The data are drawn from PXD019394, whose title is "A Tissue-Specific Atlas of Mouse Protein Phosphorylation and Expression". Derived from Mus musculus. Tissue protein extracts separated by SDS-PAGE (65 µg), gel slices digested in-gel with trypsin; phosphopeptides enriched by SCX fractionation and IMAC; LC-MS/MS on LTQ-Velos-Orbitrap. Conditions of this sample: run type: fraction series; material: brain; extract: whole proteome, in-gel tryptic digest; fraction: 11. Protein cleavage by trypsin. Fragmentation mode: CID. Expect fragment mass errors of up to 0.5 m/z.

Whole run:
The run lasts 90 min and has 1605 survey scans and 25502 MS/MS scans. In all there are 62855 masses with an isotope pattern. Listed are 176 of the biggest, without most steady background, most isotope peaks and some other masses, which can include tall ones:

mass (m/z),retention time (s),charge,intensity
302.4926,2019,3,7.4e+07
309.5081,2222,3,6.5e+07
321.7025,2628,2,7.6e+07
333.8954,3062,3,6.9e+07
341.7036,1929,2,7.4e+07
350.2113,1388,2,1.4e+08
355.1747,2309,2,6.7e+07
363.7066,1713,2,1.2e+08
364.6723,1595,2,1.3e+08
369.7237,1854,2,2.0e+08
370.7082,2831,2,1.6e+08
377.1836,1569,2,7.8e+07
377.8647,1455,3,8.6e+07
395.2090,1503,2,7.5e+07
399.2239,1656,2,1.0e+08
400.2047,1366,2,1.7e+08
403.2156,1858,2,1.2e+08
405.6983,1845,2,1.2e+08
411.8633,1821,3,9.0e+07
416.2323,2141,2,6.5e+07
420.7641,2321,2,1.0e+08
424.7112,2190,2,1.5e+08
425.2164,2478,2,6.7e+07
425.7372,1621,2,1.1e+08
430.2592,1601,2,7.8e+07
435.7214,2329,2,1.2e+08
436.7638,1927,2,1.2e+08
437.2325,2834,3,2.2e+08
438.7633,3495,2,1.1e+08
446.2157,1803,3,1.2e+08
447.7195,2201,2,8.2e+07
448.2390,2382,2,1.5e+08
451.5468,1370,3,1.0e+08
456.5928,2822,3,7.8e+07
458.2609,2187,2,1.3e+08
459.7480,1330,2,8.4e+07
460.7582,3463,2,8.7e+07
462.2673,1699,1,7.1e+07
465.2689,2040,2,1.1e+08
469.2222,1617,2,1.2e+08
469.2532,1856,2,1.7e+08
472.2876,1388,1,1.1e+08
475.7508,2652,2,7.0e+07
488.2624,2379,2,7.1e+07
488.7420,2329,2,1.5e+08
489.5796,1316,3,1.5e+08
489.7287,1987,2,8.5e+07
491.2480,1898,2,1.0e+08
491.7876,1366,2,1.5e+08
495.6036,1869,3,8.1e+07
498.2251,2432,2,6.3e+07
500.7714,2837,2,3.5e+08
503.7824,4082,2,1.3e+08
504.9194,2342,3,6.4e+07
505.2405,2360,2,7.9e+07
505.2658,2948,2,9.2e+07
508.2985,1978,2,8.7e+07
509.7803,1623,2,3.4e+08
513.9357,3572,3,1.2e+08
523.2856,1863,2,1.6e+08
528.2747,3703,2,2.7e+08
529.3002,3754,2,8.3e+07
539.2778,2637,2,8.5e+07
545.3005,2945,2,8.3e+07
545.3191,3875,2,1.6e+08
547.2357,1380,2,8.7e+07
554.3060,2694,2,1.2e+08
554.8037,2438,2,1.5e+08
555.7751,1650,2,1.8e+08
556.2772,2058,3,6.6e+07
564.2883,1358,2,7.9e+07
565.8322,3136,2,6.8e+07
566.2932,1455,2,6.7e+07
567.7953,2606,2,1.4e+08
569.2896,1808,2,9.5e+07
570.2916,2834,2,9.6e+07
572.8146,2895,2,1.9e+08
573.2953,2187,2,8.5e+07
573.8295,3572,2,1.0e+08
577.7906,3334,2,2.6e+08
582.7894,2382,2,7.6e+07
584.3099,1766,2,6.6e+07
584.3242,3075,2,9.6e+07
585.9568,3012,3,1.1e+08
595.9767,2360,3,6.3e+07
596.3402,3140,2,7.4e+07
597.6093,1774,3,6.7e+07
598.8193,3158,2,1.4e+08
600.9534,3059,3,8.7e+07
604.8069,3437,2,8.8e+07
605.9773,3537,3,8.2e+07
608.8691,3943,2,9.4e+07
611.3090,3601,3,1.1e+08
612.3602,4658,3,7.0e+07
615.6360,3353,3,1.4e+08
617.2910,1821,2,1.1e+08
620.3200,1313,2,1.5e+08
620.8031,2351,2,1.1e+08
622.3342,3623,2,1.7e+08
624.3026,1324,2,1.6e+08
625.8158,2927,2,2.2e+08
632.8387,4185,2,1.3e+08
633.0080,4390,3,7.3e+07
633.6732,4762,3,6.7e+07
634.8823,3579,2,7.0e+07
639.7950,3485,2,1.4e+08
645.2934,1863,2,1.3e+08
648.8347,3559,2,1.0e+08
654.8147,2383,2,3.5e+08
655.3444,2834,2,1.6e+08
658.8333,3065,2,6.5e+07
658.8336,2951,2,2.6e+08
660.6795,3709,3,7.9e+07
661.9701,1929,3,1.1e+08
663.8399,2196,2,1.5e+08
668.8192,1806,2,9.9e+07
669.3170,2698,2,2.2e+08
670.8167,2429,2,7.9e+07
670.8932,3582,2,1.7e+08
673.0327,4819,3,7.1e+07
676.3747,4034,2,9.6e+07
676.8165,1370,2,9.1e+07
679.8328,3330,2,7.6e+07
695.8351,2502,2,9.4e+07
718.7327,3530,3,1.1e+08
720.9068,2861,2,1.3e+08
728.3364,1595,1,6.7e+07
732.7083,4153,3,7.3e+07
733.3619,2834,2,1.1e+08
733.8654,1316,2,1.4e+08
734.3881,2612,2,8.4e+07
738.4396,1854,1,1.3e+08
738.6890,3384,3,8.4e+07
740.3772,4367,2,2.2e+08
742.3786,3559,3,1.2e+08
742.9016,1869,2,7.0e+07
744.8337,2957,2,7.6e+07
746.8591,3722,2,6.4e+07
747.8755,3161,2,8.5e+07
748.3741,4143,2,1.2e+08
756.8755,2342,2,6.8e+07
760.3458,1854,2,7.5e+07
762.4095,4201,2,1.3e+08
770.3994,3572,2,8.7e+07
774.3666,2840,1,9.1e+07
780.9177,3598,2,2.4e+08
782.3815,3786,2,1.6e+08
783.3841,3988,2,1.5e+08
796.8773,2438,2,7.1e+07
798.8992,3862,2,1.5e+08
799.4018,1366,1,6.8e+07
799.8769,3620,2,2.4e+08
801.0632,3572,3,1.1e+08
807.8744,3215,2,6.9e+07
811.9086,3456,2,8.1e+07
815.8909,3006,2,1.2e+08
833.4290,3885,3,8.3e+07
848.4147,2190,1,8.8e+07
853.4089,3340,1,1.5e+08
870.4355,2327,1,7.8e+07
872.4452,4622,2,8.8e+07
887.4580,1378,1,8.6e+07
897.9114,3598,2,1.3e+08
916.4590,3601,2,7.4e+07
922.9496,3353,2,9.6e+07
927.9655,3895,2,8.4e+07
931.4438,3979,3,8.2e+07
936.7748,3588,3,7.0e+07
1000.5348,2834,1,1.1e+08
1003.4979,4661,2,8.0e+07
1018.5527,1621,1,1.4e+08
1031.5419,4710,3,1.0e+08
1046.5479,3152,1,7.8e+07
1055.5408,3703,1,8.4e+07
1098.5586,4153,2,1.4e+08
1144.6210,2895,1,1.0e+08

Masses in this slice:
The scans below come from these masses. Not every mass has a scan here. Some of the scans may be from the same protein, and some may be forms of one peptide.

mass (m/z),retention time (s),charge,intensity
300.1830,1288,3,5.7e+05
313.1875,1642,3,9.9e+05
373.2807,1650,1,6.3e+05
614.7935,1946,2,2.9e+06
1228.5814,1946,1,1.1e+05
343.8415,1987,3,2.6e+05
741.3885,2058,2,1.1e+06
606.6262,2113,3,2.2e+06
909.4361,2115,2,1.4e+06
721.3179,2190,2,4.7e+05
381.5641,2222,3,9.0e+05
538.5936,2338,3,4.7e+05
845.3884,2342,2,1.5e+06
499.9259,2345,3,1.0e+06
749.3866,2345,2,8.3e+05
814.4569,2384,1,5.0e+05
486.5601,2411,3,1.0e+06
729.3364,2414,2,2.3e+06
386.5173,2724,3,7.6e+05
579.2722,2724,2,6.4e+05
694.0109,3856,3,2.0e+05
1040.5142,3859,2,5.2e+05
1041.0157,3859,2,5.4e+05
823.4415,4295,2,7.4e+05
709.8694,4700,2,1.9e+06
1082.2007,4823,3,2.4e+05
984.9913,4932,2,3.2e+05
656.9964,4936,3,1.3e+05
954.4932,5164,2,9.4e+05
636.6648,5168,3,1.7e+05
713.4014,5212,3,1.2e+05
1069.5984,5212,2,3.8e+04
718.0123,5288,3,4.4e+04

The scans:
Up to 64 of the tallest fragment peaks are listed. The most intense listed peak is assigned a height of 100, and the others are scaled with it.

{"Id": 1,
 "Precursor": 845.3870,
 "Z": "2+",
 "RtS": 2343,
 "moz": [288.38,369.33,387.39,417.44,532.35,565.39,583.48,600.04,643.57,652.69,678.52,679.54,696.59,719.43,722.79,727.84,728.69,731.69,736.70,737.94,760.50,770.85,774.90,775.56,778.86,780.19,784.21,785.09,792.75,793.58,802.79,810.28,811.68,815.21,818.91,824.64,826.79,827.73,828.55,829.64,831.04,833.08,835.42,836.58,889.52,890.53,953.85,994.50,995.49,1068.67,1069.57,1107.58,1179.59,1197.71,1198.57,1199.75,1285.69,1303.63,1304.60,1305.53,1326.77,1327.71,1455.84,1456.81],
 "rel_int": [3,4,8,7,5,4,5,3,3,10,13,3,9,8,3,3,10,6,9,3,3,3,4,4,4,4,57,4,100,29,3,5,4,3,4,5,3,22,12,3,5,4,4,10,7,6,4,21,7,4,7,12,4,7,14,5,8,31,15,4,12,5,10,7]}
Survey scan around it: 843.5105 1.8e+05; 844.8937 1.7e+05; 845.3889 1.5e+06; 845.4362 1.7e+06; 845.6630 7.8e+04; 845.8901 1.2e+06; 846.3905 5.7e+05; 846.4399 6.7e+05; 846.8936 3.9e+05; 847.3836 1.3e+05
Candidate: LDGTPVIKEDEEEES - 99%
From: Dynein axonemal light chain 1 (Dnal1, Q05A62)
Peak assignments:
369.33 → b4-H2O
387.39 → b4
565.39 → b6-H2O
583.48 → b6
652.69 → y11++
678.52 → b7-H2O
679.54 → b7-H2O isotope
696.59 → b7
728.69 → b13++
784.21 → b14-H2O++
792.75 → b14++
824.64 → b8
836.58 → prec-H2O++
994.50 → y8
995.49 → y8 isotope
1068.67 → b10
1107.58 → y9
1197.71 → b11
1285.69 → y11-H2O
1303.63 → y11
1304.60 → y11 isotope
1326.77 → b12
1327.71 → b12 isotope
1455.84 → b13
1456.81 → b13 isotope

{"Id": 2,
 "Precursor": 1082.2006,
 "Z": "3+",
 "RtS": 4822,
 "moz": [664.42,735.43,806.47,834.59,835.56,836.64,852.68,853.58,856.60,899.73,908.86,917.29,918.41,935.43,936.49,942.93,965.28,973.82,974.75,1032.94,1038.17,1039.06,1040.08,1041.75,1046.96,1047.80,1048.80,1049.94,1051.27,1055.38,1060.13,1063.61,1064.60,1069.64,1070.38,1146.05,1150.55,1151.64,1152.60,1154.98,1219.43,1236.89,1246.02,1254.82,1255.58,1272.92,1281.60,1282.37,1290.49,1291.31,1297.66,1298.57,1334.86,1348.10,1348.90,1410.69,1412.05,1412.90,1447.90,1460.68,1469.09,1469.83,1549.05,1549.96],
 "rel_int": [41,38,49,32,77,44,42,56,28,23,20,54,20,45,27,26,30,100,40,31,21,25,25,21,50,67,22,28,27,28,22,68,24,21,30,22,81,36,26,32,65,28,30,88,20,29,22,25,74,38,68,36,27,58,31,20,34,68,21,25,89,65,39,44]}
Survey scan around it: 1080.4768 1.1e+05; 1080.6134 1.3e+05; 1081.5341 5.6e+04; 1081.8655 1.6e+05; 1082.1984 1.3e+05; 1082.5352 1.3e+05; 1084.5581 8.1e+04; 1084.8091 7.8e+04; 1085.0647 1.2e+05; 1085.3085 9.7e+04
Candidate: LELC(cam)AVHALNNVLQEQLFSQEAADEIC(cam)K isolated at M+2 - 50%; else LELC(cam)AVHALNN(deam)VLQEQLFSQEAADEIC(cam)K isolated at M+1 - 15%; else LELC(cam)AVHALNNVLQ(deam)EQLFSQEAADEIC(cam)K isolated at M+1 - 10%; else LELC(cam)AVHALN(deam)NVLQEQLFSQEAADEIC(cam)K isolated at M+1 - 10%
From: Josephin-2 (Josd2, Q9CR30)
Peak assignments, assuming the first:
664.42 → y5
735.43 → y6
806.47 → y7
834.59 → y14++
917.29 → b16++
935.43 → y8
936.49 → y8 isotope
973.82 → b17++
1038.17 → b18-H2O++ or y27-H2O+++
1046.96 → b18++
1063.61 → y9
1064.60 → y9 isotope
1150.55 → y10
1151.64 → y10 isotope
1154.98 → b20++
1219.43 → b21++
1254.82 → b22++
1290.49 → b23++
1297.66 → y11
1298.57 → y11 isotope
1334.86 → b12
1348.10 → b24++
1410.69 → y12
1447.90 → b13
1469.09 → b26++
1549.05 → b27++

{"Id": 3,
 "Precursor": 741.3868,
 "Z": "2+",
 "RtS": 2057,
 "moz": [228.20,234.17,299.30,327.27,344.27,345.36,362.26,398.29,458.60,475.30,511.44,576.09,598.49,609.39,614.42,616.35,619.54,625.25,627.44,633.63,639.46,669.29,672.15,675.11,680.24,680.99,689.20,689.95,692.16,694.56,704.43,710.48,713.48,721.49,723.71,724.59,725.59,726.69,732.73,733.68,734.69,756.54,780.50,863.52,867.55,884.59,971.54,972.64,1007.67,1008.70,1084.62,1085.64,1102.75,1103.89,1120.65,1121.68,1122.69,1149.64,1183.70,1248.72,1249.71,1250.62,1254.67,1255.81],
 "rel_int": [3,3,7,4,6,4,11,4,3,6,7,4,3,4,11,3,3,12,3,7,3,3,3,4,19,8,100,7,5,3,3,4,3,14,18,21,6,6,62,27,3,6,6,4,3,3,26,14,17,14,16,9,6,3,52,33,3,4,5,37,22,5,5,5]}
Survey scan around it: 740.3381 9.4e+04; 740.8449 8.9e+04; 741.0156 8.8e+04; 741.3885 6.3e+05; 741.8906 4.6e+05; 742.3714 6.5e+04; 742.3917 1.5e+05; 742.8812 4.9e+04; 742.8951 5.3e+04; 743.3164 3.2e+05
Candidate: VQAVLSQHGSIQQS - 99%
From: Phosphopantothenoylcysteine decarboxylase (Ppcdc, Q8BZB2)
Peak assignments:
228.20 → b2
234.17 → y2
299.30 → b3
344.27 → y3-H2O
362.26 → y3
398.29 → b4
475.30 → y4
511.44 → b5
598.49 → b6
625.25 → b12++
689.20 → b13++
732.73 → prec-H2O++
756.54 → y7
863.52 → b8
867.55 → y8-NH3
884.59 → y8
971.54 → y9
972.64 → y9 isotope
1007.67 → b10
1008.70 → b10 isotope
1084.62 → y10
1085.64 → y10 isotope
1102.75 → b11-H2O
1103.89 → b11-H2O isotope
1120.65 → b11
1121.68 → b11 isotope
1183.70 → y11
1248.72 → b12
1249.71 → b12 isotope
1254.67 → y12
1255.81 → y12 isotope

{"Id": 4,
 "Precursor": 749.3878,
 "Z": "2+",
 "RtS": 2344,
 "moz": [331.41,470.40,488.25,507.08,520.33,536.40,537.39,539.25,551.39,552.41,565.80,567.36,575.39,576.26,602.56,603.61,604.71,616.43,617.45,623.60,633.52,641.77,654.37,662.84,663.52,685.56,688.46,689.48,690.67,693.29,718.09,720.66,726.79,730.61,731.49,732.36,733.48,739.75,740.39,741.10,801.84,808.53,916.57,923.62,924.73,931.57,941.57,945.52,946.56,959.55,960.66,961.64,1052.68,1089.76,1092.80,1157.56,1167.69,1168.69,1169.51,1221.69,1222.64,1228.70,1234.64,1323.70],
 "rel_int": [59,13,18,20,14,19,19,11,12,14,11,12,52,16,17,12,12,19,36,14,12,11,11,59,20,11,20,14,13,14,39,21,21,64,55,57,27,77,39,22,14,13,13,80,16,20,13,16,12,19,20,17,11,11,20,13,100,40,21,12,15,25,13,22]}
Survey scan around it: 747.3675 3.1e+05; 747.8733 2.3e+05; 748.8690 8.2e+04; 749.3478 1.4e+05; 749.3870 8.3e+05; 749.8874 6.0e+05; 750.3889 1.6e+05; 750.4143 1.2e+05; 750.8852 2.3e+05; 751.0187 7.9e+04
Candidate: LRAPEALGDEDGVR - 99%
From: Josephin-2 (Josd2, Q9CR30)
Peak assignments:
331.41 → y3
567.36 → b5
575.39 → y5
576.26 → y5 isotope
740.39 → prec-H2O++
808.53 → b8
923.62 → b9
924.73 → b9 isotope
931.57 → y9
1052.68 → b10
1157.56 → y11
1167.69 → b11
1168.69 → b11 isotope
1228.70 → y12
1323.70 → b13

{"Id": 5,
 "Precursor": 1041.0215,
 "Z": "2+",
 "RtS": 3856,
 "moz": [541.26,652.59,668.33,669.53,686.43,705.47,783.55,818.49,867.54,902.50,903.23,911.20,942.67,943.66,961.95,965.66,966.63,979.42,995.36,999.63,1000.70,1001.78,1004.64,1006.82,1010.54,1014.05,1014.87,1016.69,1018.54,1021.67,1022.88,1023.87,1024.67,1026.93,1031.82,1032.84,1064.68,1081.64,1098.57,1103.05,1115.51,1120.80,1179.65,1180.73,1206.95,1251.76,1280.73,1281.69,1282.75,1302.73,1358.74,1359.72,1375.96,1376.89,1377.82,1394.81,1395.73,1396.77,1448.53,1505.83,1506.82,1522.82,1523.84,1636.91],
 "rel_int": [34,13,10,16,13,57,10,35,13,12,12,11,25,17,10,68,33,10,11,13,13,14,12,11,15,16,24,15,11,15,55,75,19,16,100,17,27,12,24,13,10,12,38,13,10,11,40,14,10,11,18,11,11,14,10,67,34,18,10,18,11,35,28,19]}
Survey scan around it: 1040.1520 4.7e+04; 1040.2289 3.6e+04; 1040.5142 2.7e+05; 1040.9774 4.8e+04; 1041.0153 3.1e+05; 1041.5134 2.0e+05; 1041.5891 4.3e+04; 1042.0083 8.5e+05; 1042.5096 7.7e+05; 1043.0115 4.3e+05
Candidate: QMANLQNTDVFIC(cam)TSPIK isolated at M+1 - 98%
From: 5'(3')-deoxyribonucleotidase, mitochondrial (Nt5m, Q8VCE6)
Peak assignments:
541.26 → b5-NH3
668.33 → b6-H2O
686.43 → b6
705.47 → y6
818.49 → y7
911.20 → y16++
965.66 → y8
966.63 → y8 isotope
1031.82 → prec-H2O++
1064.68 → y9
1098.57 → b10-NH3
1115.51 → b10
1179.65 → y10
1180.73 → y10 isotope
1280.73 → y11
1281.69 → y11 isotope
1358.74 → b12-NH3
1359.72 → b12-NH3 isotope
1394.81 → y12
1395.73 → y12 isotope
1505.83 → y13-NH3
1506.82 → y13-NH3 isotope
1522.82 → y13
1523.84 → y13 isotope
1636.91 → b14

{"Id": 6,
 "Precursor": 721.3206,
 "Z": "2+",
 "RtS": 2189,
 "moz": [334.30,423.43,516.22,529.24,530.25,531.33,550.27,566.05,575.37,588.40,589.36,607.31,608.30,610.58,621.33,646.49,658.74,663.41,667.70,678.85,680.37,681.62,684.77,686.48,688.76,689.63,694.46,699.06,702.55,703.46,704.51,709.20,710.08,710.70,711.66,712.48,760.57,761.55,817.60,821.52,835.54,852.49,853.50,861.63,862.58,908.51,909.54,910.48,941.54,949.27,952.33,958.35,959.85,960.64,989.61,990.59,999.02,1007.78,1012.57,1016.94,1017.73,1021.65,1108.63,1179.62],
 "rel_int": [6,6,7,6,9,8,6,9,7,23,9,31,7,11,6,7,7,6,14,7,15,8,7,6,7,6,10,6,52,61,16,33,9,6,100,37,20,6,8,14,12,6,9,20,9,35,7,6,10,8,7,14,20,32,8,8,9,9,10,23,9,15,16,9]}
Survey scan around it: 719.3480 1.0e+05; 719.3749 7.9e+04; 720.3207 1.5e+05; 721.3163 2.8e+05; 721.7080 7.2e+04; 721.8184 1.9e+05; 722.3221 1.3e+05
Candidate: M(ox)DASLSTLGNC(cam)EK - 99%
From: Dynein axonemal light chain 1 (Dnal1, Q05A62)
Peak assignments:
334.30 → b3
516.22 → b5-H2O
550.27 → y4
607.31 → y5
608.30 → y5 isotope
621.33 → b6
817.60 → b8-H2O
821.52 → y7
835.54 → b8
908.51 → y8
909.54 → y8 isotope
989.61 → b10-NH3
1021.65 → y9
1108.63 → y10
1179.62 → y11

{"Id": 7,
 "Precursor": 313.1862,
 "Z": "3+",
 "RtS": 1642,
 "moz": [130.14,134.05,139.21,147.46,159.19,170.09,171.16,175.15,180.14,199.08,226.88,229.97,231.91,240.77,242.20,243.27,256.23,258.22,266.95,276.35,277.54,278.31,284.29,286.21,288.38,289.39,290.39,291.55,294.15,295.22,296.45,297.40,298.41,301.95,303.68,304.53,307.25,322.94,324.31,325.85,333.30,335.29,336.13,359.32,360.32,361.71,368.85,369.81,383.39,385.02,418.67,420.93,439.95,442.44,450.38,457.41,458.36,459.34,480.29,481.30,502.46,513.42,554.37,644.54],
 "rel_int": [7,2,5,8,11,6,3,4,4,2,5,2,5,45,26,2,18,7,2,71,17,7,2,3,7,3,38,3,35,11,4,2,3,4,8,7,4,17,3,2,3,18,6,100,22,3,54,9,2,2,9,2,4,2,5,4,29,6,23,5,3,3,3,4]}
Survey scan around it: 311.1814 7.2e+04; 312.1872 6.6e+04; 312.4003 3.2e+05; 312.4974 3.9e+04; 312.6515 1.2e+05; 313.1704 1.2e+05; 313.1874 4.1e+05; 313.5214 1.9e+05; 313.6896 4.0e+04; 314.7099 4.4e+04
Candidate: RHWVALR - 95%
From: Josephin-2 (Josd2, Q9CR30)
Peak assignments:
159.19 → immonium W
175.15 → y1
240.77 → b3++
290.39 → b4++
294.15 → b2
322.94 → y5++
359.32 → y3
360.32 → y3 isotope
458.36 → y4
459.34 → y4 isotope
480.29 → b3
481.30 → b3 isotope

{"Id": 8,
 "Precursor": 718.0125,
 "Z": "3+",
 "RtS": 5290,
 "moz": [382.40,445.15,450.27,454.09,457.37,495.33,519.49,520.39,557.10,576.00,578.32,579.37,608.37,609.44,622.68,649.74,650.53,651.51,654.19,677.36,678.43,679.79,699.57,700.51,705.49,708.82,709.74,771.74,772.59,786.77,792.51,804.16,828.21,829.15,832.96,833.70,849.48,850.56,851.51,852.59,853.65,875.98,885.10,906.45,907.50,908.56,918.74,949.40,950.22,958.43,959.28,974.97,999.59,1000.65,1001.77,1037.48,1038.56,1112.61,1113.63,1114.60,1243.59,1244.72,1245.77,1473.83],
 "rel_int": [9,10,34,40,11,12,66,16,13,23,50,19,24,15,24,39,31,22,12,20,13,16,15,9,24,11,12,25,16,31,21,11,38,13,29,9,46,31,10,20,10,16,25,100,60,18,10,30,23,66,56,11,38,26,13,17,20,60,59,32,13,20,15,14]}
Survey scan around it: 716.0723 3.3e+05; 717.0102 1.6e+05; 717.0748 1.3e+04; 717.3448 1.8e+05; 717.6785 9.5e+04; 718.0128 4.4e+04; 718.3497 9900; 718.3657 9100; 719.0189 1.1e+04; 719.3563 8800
Candidate: unknown

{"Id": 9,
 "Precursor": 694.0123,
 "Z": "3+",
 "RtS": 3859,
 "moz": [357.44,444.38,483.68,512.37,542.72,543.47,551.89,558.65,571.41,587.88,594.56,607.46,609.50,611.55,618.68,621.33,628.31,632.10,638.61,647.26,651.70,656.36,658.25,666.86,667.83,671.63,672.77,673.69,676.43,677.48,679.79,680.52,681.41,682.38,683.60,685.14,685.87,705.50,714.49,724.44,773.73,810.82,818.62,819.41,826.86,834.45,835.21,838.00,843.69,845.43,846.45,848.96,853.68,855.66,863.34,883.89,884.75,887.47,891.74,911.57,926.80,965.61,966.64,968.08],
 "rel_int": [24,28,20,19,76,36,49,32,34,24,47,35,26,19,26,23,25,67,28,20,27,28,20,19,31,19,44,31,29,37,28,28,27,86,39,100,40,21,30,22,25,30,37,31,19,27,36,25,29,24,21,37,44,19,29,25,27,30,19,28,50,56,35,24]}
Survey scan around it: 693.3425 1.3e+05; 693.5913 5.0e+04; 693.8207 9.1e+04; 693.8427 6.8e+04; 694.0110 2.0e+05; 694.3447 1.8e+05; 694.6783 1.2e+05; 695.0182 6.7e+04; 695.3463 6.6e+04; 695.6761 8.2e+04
Candidate: QMANLQNTDVFIC(cam)TSPIK - 90%
From: 5'(3')-deoxyribonucleotidase, mitochondrial (Nt5m, Q8VCE6)
Peak assignments:
357.44 → y3
444.38 → y4
558.65 → b10++
632.10 → b11++
705.50 → y6
818.62 → y7 or y14++
853.68 → b15-H2O++
965.61 → y8
966.64 → y8 isotope

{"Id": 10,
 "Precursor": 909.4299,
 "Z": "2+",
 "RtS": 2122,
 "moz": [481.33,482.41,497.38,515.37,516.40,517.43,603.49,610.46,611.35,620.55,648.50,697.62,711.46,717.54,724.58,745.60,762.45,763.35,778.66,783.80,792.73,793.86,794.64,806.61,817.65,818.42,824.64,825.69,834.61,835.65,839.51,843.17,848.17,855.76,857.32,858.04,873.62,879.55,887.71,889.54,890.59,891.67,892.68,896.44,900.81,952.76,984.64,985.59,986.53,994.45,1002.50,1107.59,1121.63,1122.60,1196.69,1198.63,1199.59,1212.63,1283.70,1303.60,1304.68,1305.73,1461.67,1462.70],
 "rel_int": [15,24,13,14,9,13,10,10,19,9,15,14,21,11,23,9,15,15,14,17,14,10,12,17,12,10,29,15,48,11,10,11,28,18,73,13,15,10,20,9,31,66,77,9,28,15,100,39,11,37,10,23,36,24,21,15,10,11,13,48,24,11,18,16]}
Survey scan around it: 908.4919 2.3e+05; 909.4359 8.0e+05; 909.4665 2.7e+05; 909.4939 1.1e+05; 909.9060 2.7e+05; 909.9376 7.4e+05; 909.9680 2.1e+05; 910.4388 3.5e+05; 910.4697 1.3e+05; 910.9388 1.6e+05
Against scan 1, this peptide measures about 128.09 Da heavier. Recurring here: scan 1's y8, y9 and y11. Moved by the same mass: that scan's b4 to 515.37 (b5 here), b6 to 711.46 (b7 here), b7 to 824.64 (b8 here), b8 to 952.76 (b9 here), b10 to 1196.69 (b11 here).
Candidate: KLDGTPVIKEDEEEES - 90%
From: Dynein axonemal light chain 1 (Dnal1, Q05A62)
Peak assignments:
497.38 → b5-H2O
515.37 → b5
711.46 → b7
806.61 → b8-H2O
824.64 → b8
825.69 → b8 isotope
952.76 → b9
994.45 → y8
1107.59 → y9
1196.69 → b11
1303.60 → y11
1304.68 → y11 isotope
1461.67 → y13
1462.70 → y13 isotope

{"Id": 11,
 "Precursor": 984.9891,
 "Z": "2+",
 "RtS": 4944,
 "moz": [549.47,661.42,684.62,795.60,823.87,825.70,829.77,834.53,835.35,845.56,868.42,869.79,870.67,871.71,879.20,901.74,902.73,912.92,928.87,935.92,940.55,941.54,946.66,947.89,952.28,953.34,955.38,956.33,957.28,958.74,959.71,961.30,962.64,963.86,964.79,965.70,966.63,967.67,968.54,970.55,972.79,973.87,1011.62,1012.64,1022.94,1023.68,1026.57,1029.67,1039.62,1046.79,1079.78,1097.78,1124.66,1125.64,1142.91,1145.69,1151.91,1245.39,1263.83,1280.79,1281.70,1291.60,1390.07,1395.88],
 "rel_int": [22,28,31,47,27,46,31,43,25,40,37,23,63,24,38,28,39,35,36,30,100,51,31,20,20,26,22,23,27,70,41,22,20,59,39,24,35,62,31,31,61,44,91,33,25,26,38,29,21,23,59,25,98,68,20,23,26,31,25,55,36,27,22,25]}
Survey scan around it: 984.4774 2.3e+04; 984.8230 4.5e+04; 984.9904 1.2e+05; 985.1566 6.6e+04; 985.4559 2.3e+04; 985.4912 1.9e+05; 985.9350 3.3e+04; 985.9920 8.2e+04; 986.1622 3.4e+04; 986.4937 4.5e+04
Candidate: VLVDM(ox)DGVLADFEGGFLR - 99%
From: 5'(3')-deoxyribonucleotidase, mitochondrial (Nt5m, Q8VCE6)
Peak assignments:
549.47 → y5
661.42 → a6 or y6-NH3
829.77 → y15++
845.56 → b8
879.20 → y16++
940.55 → y8
941.54 → y8 isotope
958.74 → b9
959.71 → b9 isotope
1011.62 → y9
1012.64 → y9 isotope
1029.67 → b10
1124.66 → y10
1125.64 → y10 isotope
1263.83 → y12-NH3 or a12
1280.79 → y12
1281.70 → y12 isotope
1291.60 → b12
1395.88 → y13

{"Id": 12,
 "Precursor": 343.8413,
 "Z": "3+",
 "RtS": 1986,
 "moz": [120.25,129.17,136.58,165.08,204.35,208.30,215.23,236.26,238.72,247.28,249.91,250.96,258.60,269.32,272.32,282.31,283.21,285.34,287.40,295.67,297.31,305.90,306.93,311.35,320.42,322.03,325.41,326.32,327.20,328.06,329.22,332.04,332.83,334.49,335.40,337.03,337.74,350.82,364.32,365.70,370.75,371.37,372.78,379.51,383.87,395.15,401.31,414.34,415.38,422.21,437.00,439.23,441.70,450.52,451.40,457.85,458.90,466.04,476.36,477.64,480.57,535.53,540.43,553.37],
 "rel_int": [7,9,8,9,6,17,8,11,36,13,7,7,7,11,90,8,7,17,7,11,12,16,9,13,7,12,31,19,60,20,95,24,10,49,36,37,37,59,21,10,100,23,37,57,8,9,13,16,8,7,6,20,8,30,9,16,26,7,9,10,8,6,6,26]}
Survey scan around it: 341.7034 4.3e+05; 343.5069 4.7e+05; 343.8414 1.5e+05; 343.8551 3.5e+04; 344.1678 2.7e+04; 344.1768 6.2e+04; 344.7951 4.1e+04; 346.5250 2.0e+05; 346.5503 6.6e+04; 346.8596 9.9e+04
Candidate: FHPGNFGPR isolated at M+1 - 75%; else QEDRQTPR - 15%
Peak assignments, assuming the first:
238.72 → y4++
272.32 → y2
285.34 → b2
295.67 → y5++
329.22 → y3
337.74 → prec-H2O+++
350.82 → b6++
372.78 → y7++
379.51 → b7++
439.23 → b4
476.36 → y4
553.37 → b5

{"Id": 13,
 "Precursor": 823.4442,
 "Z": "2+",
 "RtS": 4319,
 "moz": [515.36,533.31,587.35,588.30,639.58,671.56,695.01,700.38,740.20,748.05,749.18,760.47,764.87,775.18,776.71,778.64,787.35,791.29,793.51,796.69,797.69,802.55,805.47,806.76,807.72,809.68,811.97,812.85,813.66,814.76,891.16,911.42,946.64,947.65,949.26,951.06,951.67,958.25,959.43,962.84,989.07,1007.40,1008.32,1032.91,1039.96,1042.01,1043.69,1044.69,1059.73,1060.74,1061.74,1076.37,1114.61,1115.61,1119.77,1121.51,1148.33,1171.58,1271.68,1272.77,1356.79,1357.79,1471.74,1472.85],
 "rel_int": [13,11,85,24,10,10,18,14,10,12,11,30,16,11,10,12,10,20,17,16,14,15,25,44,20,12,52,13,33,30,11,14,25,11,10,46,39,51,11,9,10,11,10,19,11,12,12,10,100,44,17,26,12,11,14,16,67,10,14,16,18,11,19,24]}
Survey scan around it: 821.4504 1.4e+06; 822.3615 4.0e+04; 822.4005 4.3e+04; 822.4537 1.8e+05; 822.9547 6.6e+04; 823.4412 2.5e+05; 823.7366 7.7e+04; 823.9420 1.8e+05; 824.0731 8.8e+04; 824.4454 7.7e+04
Candidate: ARFPDLPFVALEDR - 90%
From: 5'(3')-deoxyribonucleotidase, mitochondrial (Nt5m, Q8VCE6)
Peak assignments:
515.36 → y4-NH3
587.35 → b5
588.30 → b5 isotope
700.38 → b6
946.64 → y8
947.65 → y8 isotope
1043.69 → b9
1044.69 → b9 isotope
1059.73 → y9
1060.74 → y9 isotope
1114.61 → b10
1115.61 → b10 isotope
1271.68 → y11
1356.79 → b12
1357.79 → b12 isotope
1471.74 → b13

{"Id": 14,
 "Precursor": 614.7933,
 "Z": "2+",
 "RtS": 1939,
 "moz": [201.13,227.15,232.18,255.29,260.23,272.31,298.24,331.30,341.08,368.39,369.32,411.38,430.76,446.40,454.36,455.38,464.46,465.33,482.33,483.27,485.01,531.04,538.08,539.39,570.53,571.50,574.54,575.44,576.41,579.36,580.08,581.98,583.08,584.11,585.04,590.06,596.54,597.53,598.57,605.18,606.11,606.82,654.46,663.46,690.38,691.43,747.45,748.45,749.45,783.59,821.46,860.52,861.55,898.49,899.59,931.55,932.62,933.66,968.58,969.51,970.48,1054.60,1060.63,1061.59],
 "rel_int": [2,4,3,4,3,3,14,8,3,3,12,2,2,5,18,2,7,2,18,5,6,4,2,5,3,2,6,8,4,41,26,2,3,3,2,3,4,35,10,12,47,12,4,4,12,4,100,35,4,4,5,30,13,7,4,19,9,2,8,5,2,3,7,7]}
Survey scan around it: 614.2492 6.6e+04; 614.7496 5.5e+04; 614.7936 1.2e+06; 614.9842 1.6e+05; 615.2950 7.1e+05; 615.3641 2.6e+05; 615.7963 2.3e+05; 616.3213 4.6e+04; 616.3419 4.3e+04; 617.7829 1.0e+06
Compared with scan 4, this peptide measures about 269.19 Da lighter. The peaks in common include scan 4's y3, y5 and y9. Shifted by that mass: scan 4's b5 to 298.24 (b3 here), b8 to 539.39 (b6 here), b9 to 654.46 (b7 here), b10 to 783.59 (b8 here), b11 to 898.49 (b9 here).
Candidate: APEALGDEDGVR - 99%
From: Josephin-2 (Josd2, Q9CR30)
Peak assignments:
298.24 → b3
331.30 → y3
369.32 → b4
430.76 → y8++
446.40 → y4
454.36 → a5
464.46 → b5-H2O
482.33 → b5
483.27 → b5 isotope
539.39 → b6
575.44 → y5
576.41 → y5 isotope
579.36 → y11++
606.11 → prec-H2O++
654.46 → b7
690.38 → y6
691.43 → y6 isotope
747.45 → y7
748.45 → y7 isotope
783.59 → b8
860.52 → y8
861.55 → y8 isotope
898.49 → b9
899.59 → b9 isotope
931.55 → y9
932.62 → y9 isotope
1054.60 → b11
1060.63 → y10

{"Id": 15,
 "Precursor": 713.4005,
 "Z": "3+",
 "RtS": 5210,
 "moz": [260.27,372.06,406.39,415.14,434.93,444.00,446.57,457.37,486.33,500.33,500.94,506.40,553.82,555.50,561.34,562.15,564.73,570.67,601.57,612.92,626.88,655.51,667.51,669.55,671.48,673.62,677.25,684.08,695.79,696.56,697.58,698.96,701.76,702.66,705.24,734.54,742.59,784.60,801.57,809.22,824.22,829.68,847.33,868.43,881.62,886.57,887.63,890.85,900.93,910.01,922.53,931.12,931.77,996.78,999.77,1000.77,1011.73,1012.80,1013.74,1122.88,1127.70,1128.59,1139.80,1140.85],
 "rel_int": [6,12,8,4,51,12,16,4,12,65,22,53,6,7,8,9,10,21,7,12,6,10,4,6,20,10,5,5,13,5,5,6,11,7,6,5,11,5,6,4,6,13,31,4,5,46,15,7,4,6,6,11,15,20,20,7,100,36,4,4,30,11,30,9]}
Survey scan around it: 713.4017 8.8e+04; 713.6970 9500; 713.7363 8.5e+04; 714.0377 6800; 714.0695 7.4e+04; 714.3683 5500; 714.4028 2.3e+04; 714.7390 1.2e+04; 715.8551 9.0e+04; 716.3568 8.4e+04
Candidate: NLTDEKANLIASALAQIPQK - 90%
From: UDP-glucuronosyltransferase 2A1 (Ugt2a1, Q80X89) (or a close relative)
Peak assignments:
434.93 → y8++
444.00 → b8++
500.33 → b9++
570.67 → y11++
667.51 → y6-NH3
671.48 → b13++
684.08 → y13++
886.57 → b8
887.63 → b8 isotope
996.78 → b19++
999.77 → b9
1000.77 → b9 isotope
1139.80 → y11
1140.85 → y11 isotope

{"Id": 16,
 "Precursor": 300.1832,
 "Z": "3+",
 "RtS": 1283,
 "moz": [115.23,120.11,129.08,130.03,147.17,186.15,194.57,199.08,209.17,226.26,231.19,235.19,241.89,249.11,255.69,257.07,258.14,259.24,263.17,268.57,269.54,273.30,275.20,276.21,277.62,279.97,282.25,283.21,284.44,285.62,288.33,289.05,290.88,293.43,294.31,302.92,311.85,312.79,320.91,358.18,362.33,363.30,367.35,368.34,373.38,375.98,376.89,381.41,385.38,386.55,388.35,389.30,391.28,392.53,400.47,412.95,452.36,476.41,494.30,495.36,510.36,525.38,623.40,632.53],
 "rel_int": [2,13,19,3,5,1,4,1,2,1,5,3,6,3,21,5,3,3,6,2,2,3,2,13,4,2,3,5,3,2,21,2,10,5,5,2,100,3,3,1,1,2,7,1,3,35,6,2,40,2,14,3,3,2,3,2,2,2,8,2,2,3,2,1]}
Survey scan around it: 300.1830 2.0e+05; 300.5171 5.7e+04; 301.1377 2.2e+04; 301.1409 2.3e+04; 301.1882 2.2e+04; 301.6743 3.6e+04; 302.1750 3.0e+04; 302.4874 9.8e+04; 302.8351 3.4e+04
Candidate: FKPHLQK isolated at M+1 - 80%
Peak assignments:
120.11 → immonium F
129.08 → y1-H2O
147.17 → y1
255.69 → b4++
263.17 → y4++
275.20 → y2
276.21 → b2
311.85 → y5++
373.38 → b3
375.98 → y6++
388.35 → y3
389.30 → y3 isotope
510.36 → b4
525.38 → y4

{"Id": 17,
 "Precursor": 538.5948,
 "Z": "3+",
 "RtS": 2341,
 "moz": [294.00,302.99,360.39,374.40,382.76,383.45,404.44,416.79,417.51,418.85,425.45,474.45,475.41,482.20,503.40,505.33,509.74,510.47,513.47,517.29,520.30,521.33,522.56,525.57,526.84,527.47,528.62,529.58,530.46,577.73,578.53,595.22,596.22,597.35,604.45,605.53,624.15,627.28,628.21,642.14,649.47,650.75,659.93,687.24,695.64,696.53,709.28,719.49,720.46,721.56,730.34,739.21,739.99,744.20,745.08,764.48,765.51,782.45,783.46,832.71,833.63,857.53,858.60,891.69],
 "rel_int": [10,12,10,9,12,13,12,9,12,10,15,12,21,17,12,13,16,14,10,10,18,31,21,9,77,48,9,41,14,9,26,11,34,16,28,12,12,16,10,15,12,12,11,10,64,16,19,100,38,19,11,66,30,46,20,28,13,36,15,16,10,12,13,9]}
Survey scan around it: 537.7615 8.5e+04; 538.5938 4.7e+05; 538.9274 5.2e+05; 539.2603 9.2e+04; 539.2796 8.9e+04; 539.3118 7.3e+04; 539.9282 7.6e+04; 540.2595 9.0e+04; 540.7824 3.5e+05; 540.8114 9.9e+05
Candidate: HSAEGNWIDEATKR - 99%
From: Dynein axonemal light chain 1 (Dnal1, Q05A62)
Peak assignments:
404.44 → y3
416.79 → y7++
475.41 → y4
482.20 → b5
596.22 → b6
597.35 → b6 isotope
604.45 → y5
605.53 → y5 isotope
659.93 → y11++
695.64 → y12++
719.49 → y6
739.21 → y13++
782.45 → b7
783.46 → b7 isotope

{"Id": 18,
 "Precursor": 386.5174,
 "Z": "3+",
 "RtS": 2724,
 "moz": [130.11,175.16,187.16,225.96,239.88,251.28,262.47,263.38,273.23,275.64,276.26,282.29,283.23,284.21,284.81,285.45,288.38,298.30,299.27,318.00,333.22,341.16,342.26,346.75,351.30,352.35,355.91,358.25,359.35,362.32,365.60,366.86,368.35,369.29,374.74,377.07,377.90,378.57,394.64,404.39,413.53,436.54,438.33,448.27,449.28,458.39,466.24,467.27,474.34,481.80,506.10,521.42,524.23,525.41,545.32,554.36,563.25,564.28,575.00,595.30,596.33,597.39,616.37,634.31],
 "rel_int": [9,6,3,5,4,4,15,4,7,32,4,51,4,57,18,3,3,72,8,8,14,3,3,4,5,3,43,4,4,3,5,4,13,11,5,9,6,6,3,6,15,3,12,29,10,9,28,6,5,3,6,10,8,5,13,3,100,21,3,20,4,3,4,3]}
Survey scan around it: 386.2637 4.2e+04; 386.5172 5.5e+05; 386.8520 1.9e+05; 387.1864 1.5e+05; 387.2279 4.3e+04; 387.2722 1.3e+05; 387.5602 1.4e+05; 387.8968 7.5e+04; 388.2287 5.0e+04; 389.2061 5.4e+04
Candidate: LHSWADDWK - 99%
From: 5'(3')-deoxyribonucleotidase, mitochondrial (Nt5m, Q8VCE6)
Peak assignments:
130.11 → y1-NH3
251.28 → b2
262.47 → b4++
282.29 → y4++
298.30 → b5++
333.22 → y2
355.91 → b6++
413.53 → b7++
448.27 → y3
449.28 → y3 isotope
524.23 → b4
563.25 → y4
564.28 → y4 isotope
595.30 → b5
596.33 → b5 isotope
634.31 → y5

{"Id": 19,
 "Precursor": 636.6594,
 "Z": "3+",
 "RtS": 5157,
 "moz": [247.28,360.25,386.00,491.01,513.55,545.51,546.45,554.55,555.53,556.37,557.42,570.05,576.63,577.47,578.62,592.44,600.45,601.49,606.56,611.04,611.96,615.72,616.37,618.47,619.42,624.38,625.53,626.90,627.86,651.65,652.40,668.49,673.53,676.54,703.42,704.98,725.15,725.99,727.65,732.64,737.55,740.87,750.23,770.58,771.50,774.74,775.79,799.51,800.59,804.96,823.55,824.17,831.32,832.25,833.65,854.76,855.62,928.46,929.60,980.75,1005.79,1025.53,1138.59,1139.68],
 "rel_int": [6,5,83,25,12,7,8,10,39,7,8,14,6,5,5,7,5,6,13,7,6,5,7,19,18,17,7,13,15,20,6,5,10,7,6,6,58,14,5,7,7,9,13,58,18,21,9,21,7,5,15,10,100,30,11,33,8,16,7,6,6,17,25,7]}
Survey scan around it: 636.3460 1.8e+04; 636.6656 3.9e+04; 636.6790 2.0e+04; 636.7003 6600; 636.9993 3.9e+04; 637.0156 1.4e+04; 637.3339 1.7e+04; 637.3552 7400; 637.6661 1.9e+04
Candidate: DFFFELEPLPGAVEAVK - 90%
From: 5'(3')-deoxyribonucleotidase, mitochondrial (Nt5m, Q8VCE6)
Peak assignments:
386.00 → y8++
491.01 → y10++
513.55 → b8++
545.51 → y5
546.45 → y11-H2O++
555.53 → y11++
557.42 → b4
570.05 → b9++
616.37 → y6
618.47 → b10++
673.53 → y7 or b12-H2O++
676.54 → y13++
750.23 → y14++
770.58 → y8
771.50 → y8 isotope
799.51 → b6
800.59 → b6 isotope
823.55 → y15++
928.46 → b7
929.60 → b7 isotope
980.75 → y10
1025.53 → b8
1138.59 → b9
1139.68 → b9 isotope

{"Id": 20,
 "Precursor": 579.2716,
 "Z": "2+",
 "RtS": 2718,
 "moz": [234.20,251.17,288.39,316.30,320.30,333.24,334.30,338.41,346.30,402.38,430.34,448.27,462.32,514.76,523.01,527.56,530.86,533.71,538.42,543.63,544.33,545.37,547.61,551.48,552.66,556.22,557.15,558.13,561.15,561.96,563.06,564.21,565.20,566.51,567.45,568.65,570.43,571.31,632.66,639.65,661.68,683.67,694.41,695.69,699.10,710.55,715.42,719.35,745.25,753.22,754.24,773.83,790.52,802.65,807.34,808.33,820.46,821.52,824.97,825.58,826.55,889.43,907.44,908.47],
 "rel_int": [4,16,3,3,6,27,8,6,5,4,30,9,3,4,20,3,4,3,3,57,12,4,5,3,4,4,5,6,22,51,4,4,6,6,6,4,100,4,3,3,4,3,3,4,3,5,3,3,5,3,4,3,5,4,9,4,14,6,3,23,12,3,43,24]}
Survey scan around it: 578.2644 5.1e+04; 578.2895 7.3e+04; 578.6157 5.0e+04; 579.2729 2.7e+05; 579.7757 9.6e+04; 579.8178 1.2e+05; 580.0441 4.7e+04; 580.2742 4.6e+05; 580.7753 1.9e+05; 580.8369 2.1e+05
Same neutral mass as scan 18, at another charge and at about the same time. The peaks in common include that scan's b2, y2 and y3.
Candidate: LHSWADDWK - 99%
From: 5'(3')-deoxyribonucleotidase, mitochondrial (Nt5m, Q8VCE6)
Peak assignments:
251.17 → b2
320.30 → b3-H2O
333.24 → y2
430.34 → y3-H2O
448.27 → y3
523.01 → y8++
570.43 → prec-H2O++
807.34 → b7-H2O
808.33 → b7-H2O isotope
820.46 → y6
821.52 → y6 isotope
825.58 → b7
826.55 → b7 isotope
889.43 → y7-H2O
907.44 → y7
908.47 → y7 isotope

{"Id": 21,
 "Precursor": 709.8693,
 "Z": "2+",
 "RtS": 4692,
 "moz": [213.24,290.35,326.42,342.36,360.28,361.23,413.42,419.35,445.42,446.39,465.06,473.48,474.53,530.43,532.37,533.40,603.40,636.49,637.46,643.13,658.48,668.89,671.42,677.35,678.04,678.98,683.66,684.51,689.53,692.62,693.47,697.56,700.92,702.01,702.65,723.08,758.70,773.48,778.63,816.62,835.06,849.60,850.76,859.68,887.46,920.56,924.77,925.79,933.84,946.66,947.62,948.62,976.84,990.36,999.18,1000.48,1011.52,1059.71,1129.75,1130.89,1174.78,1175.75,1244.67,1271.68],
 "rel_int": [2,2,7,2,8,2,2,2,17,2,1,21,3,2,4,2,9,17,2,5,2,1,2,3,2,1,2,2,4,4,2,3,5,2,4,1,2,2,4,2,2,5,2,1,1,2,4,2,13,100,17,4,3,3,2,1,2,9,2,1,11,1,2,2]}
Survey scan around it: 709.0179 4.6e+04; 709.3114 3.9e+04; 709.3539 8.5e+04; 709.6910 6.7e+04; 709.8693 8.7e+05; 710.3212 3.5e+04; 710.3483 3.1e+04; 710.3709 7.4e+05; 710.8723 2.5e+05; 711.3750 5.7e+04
Compared with scan 13, the neutral mass is about 227.15 Da lighter. Shared peaks include scan 13's y8 and y9. Moved by the same mass: scan 13's b5 to 360.28 (b3 here), b6 to 473.48 (b4 here), b9 to 816.62 (b7 here), b12 to 1129.75 (b10 here).
Candidate: FPDLPFVALEDR - 99%
From: 5'(3')-deoxyribonucleotidase, mitochondrial (Nt5m, Q8VCE6)
Peak assignments:
290.35 → y2
360.28 → b3
361.23 → b3 isotope
419.35 → y3
445.42 → a4
473.48 → b4
474.53 → b4 isotope
530.43 → y9++
532.37 → y4
533.40 → y4 isotope
603.40 → y5
636.49 → y11++
689.53 → a6
700.92 → prec-H2O++
702.65 → y6
816.62 → b7
849.60 → y7
850.76 → y7 isotope
946.66 → y8
947.62 → y8 isotope
1059.71 → y9
1129.75 → b10
1130.89 → b10 isotope
1174.78 → y10
1175.75 → y10 isotope

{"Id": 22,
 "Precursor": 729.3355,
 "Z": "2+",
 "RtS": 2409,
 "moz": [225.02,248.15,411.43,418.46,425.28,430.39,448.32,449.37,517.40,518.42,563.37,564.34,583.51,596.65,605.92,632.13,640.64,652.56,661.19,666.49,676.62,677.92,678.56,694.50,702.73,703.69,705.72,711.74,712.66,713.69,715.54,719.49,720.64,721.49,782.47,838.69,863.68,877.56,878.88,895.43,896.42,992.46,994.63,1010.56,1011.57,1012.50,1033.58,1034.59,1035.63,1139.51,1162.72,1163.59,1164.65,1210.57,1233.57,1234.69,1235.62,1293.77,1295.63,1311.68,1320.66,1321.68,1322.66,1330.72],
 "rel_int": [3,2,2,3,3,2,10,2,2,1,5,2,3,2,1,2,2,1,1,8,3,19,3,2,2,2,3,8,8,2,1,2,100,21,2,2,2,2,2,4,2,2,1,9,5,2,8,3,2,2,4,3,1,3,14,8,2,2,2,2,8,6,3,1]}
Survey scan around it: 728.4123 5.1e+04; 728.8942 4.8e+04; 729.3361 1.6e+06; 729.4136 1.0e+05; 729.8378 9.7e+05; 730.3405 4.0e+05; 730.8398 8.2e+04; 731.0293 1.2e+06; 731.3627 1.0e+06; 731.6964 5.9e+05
Candidate: HSAEGNWIDEATK - 99%
From: Dynein axonemal light chain 1 (Dnal1, Q05A62)
Peak assignments:
425.28 → b4
448.32 → y4
449.37 → y4 isotope
517.40 → y9++
563.37 → y5
564.34 → y5 isotope
720.64 → prec-H2O++
895.43 → b8
896.42 → b8 isotope
992.46 → b9-H2O
1010.56 → b9
1011.57 → b9 isotope
1033.58 → y9
1034.59 → y9 isotope
1139.51 → b10
1162.72 → y10
1163.59 → y10 isotope
1210.57 → b11
1233.57 → y11
1234.69 → y11 isotope
1293.77 → b12-H2O
1311.68 → b12
1320.66 → y12
1321.68 → y12 isotope

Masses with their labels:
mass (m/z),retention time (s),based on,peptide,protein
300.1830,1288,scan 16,FKPHLQK isolated at M+1 (uncertain),-
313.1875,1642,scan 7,RHWVALR,Josd2
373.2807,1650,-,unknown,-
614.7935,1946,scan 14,APEALGDEDGVR,Josd2
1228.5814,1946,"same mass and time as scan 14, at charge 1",APEALGDEDGVR,Josd2
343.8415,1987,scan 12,FHPGNFGPR isolated at M+1 (uncertain),-
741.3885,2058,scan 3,VQAVLSQHGSIQQS,Ppcdc
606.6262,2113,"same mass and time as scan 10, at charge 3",KLDGTPVIKEDEEEES,Dnal1
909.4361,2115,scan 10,KLDGTPVIKEDEEEES,Dnal1
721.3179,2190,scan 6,M(ox)DASLSTLGNC(cam)EK,Dnal1
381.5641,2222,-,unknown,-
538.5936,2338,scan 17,HSAEGNWIDEATKR,Dnal1
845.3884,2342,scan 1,LDGTPVIKEDEEEES,Dnal1
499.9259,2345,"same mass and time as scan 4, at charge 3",LRAPEALGDEDGVR,Josd2
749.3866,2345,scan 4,LRAPEALGDEDGVR,Josd2
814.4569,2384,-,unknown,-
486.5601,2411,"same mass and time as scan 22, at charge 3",HSAEGNWIDEATK,Dnal1
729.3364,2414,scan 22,HSAEGNWIDEATK,Dnal1
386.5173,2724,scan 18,LHSWADDWK,Nt5m
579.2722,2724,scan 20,LHSWADDWK,Nt5m
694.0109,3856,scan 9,QMANLQNTDVFIC(cam)TSPIK,Nt5m
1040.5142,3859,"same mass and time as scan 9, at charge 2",QMANLQNTDVFIC(cam)TSPIK,Nt5m
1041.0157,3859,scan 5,QMANLQNTDVFIC(cam)TSPIK isolated at M+1,Nt5m
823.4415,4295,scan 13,ARFPDLPFVALEDR,Nt5m
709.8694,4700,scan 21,FPDLPFVALEDR,Nt5m
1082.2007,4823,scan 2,LELC(cam)AVHALNNVLQEQLFSQEAADEIC(cam)K isolated at M+2 (uncertain),Josd2
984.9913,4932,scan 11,VLVDM(ox)DGVLADFEGGFLR,Nt5m
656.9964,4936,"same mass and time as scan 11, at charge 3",VLVDM(ox)DGVLADFEGGFLR,Nt5m
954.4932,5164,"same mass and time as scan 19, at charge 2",DFFFELEPLPGAVEAVK,Nt5m
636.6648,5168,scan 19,DFFFELEPLPGAVEAVK,Nt5m
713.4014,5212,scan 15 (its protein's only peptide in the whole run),NLTDEKANLIASALAQIPQK,Ugt2a1 (or a close relative) (rests on one peptide)
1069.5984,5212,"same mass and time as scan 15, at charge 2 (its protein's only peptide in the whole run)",NLTDEKANLIASALAQIPQK,Ugt2a1 (or a close relative) (rests on one peptide)
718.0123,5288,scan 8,unknown,-

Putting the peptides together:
- Scans 1, 6, 10, 17 and 22: 5 peptides of Dynein axonemal light chain 1 (Dnal1, Q05A62). These scans cover residues 40-52, 156-169 and 175-190 of its 190 residues.
- Scans 2, 4, 7 and 14: 4 peptides of Josephin-2 (Josd2, Q9CR30). These scans cover residues 21-48, 124-130 and 143-156 of its 188 residues.
- Scans 5, 9, 11, 13, 18, 19, 20 and 21: 6 peptides of 5'(3')-deoxyribonucleotidase, mitochondrial (Nt5m, Q8VCE6). These scans cover residues 30-47, 51-64, 92-126 and 203-211 of its 220 residues.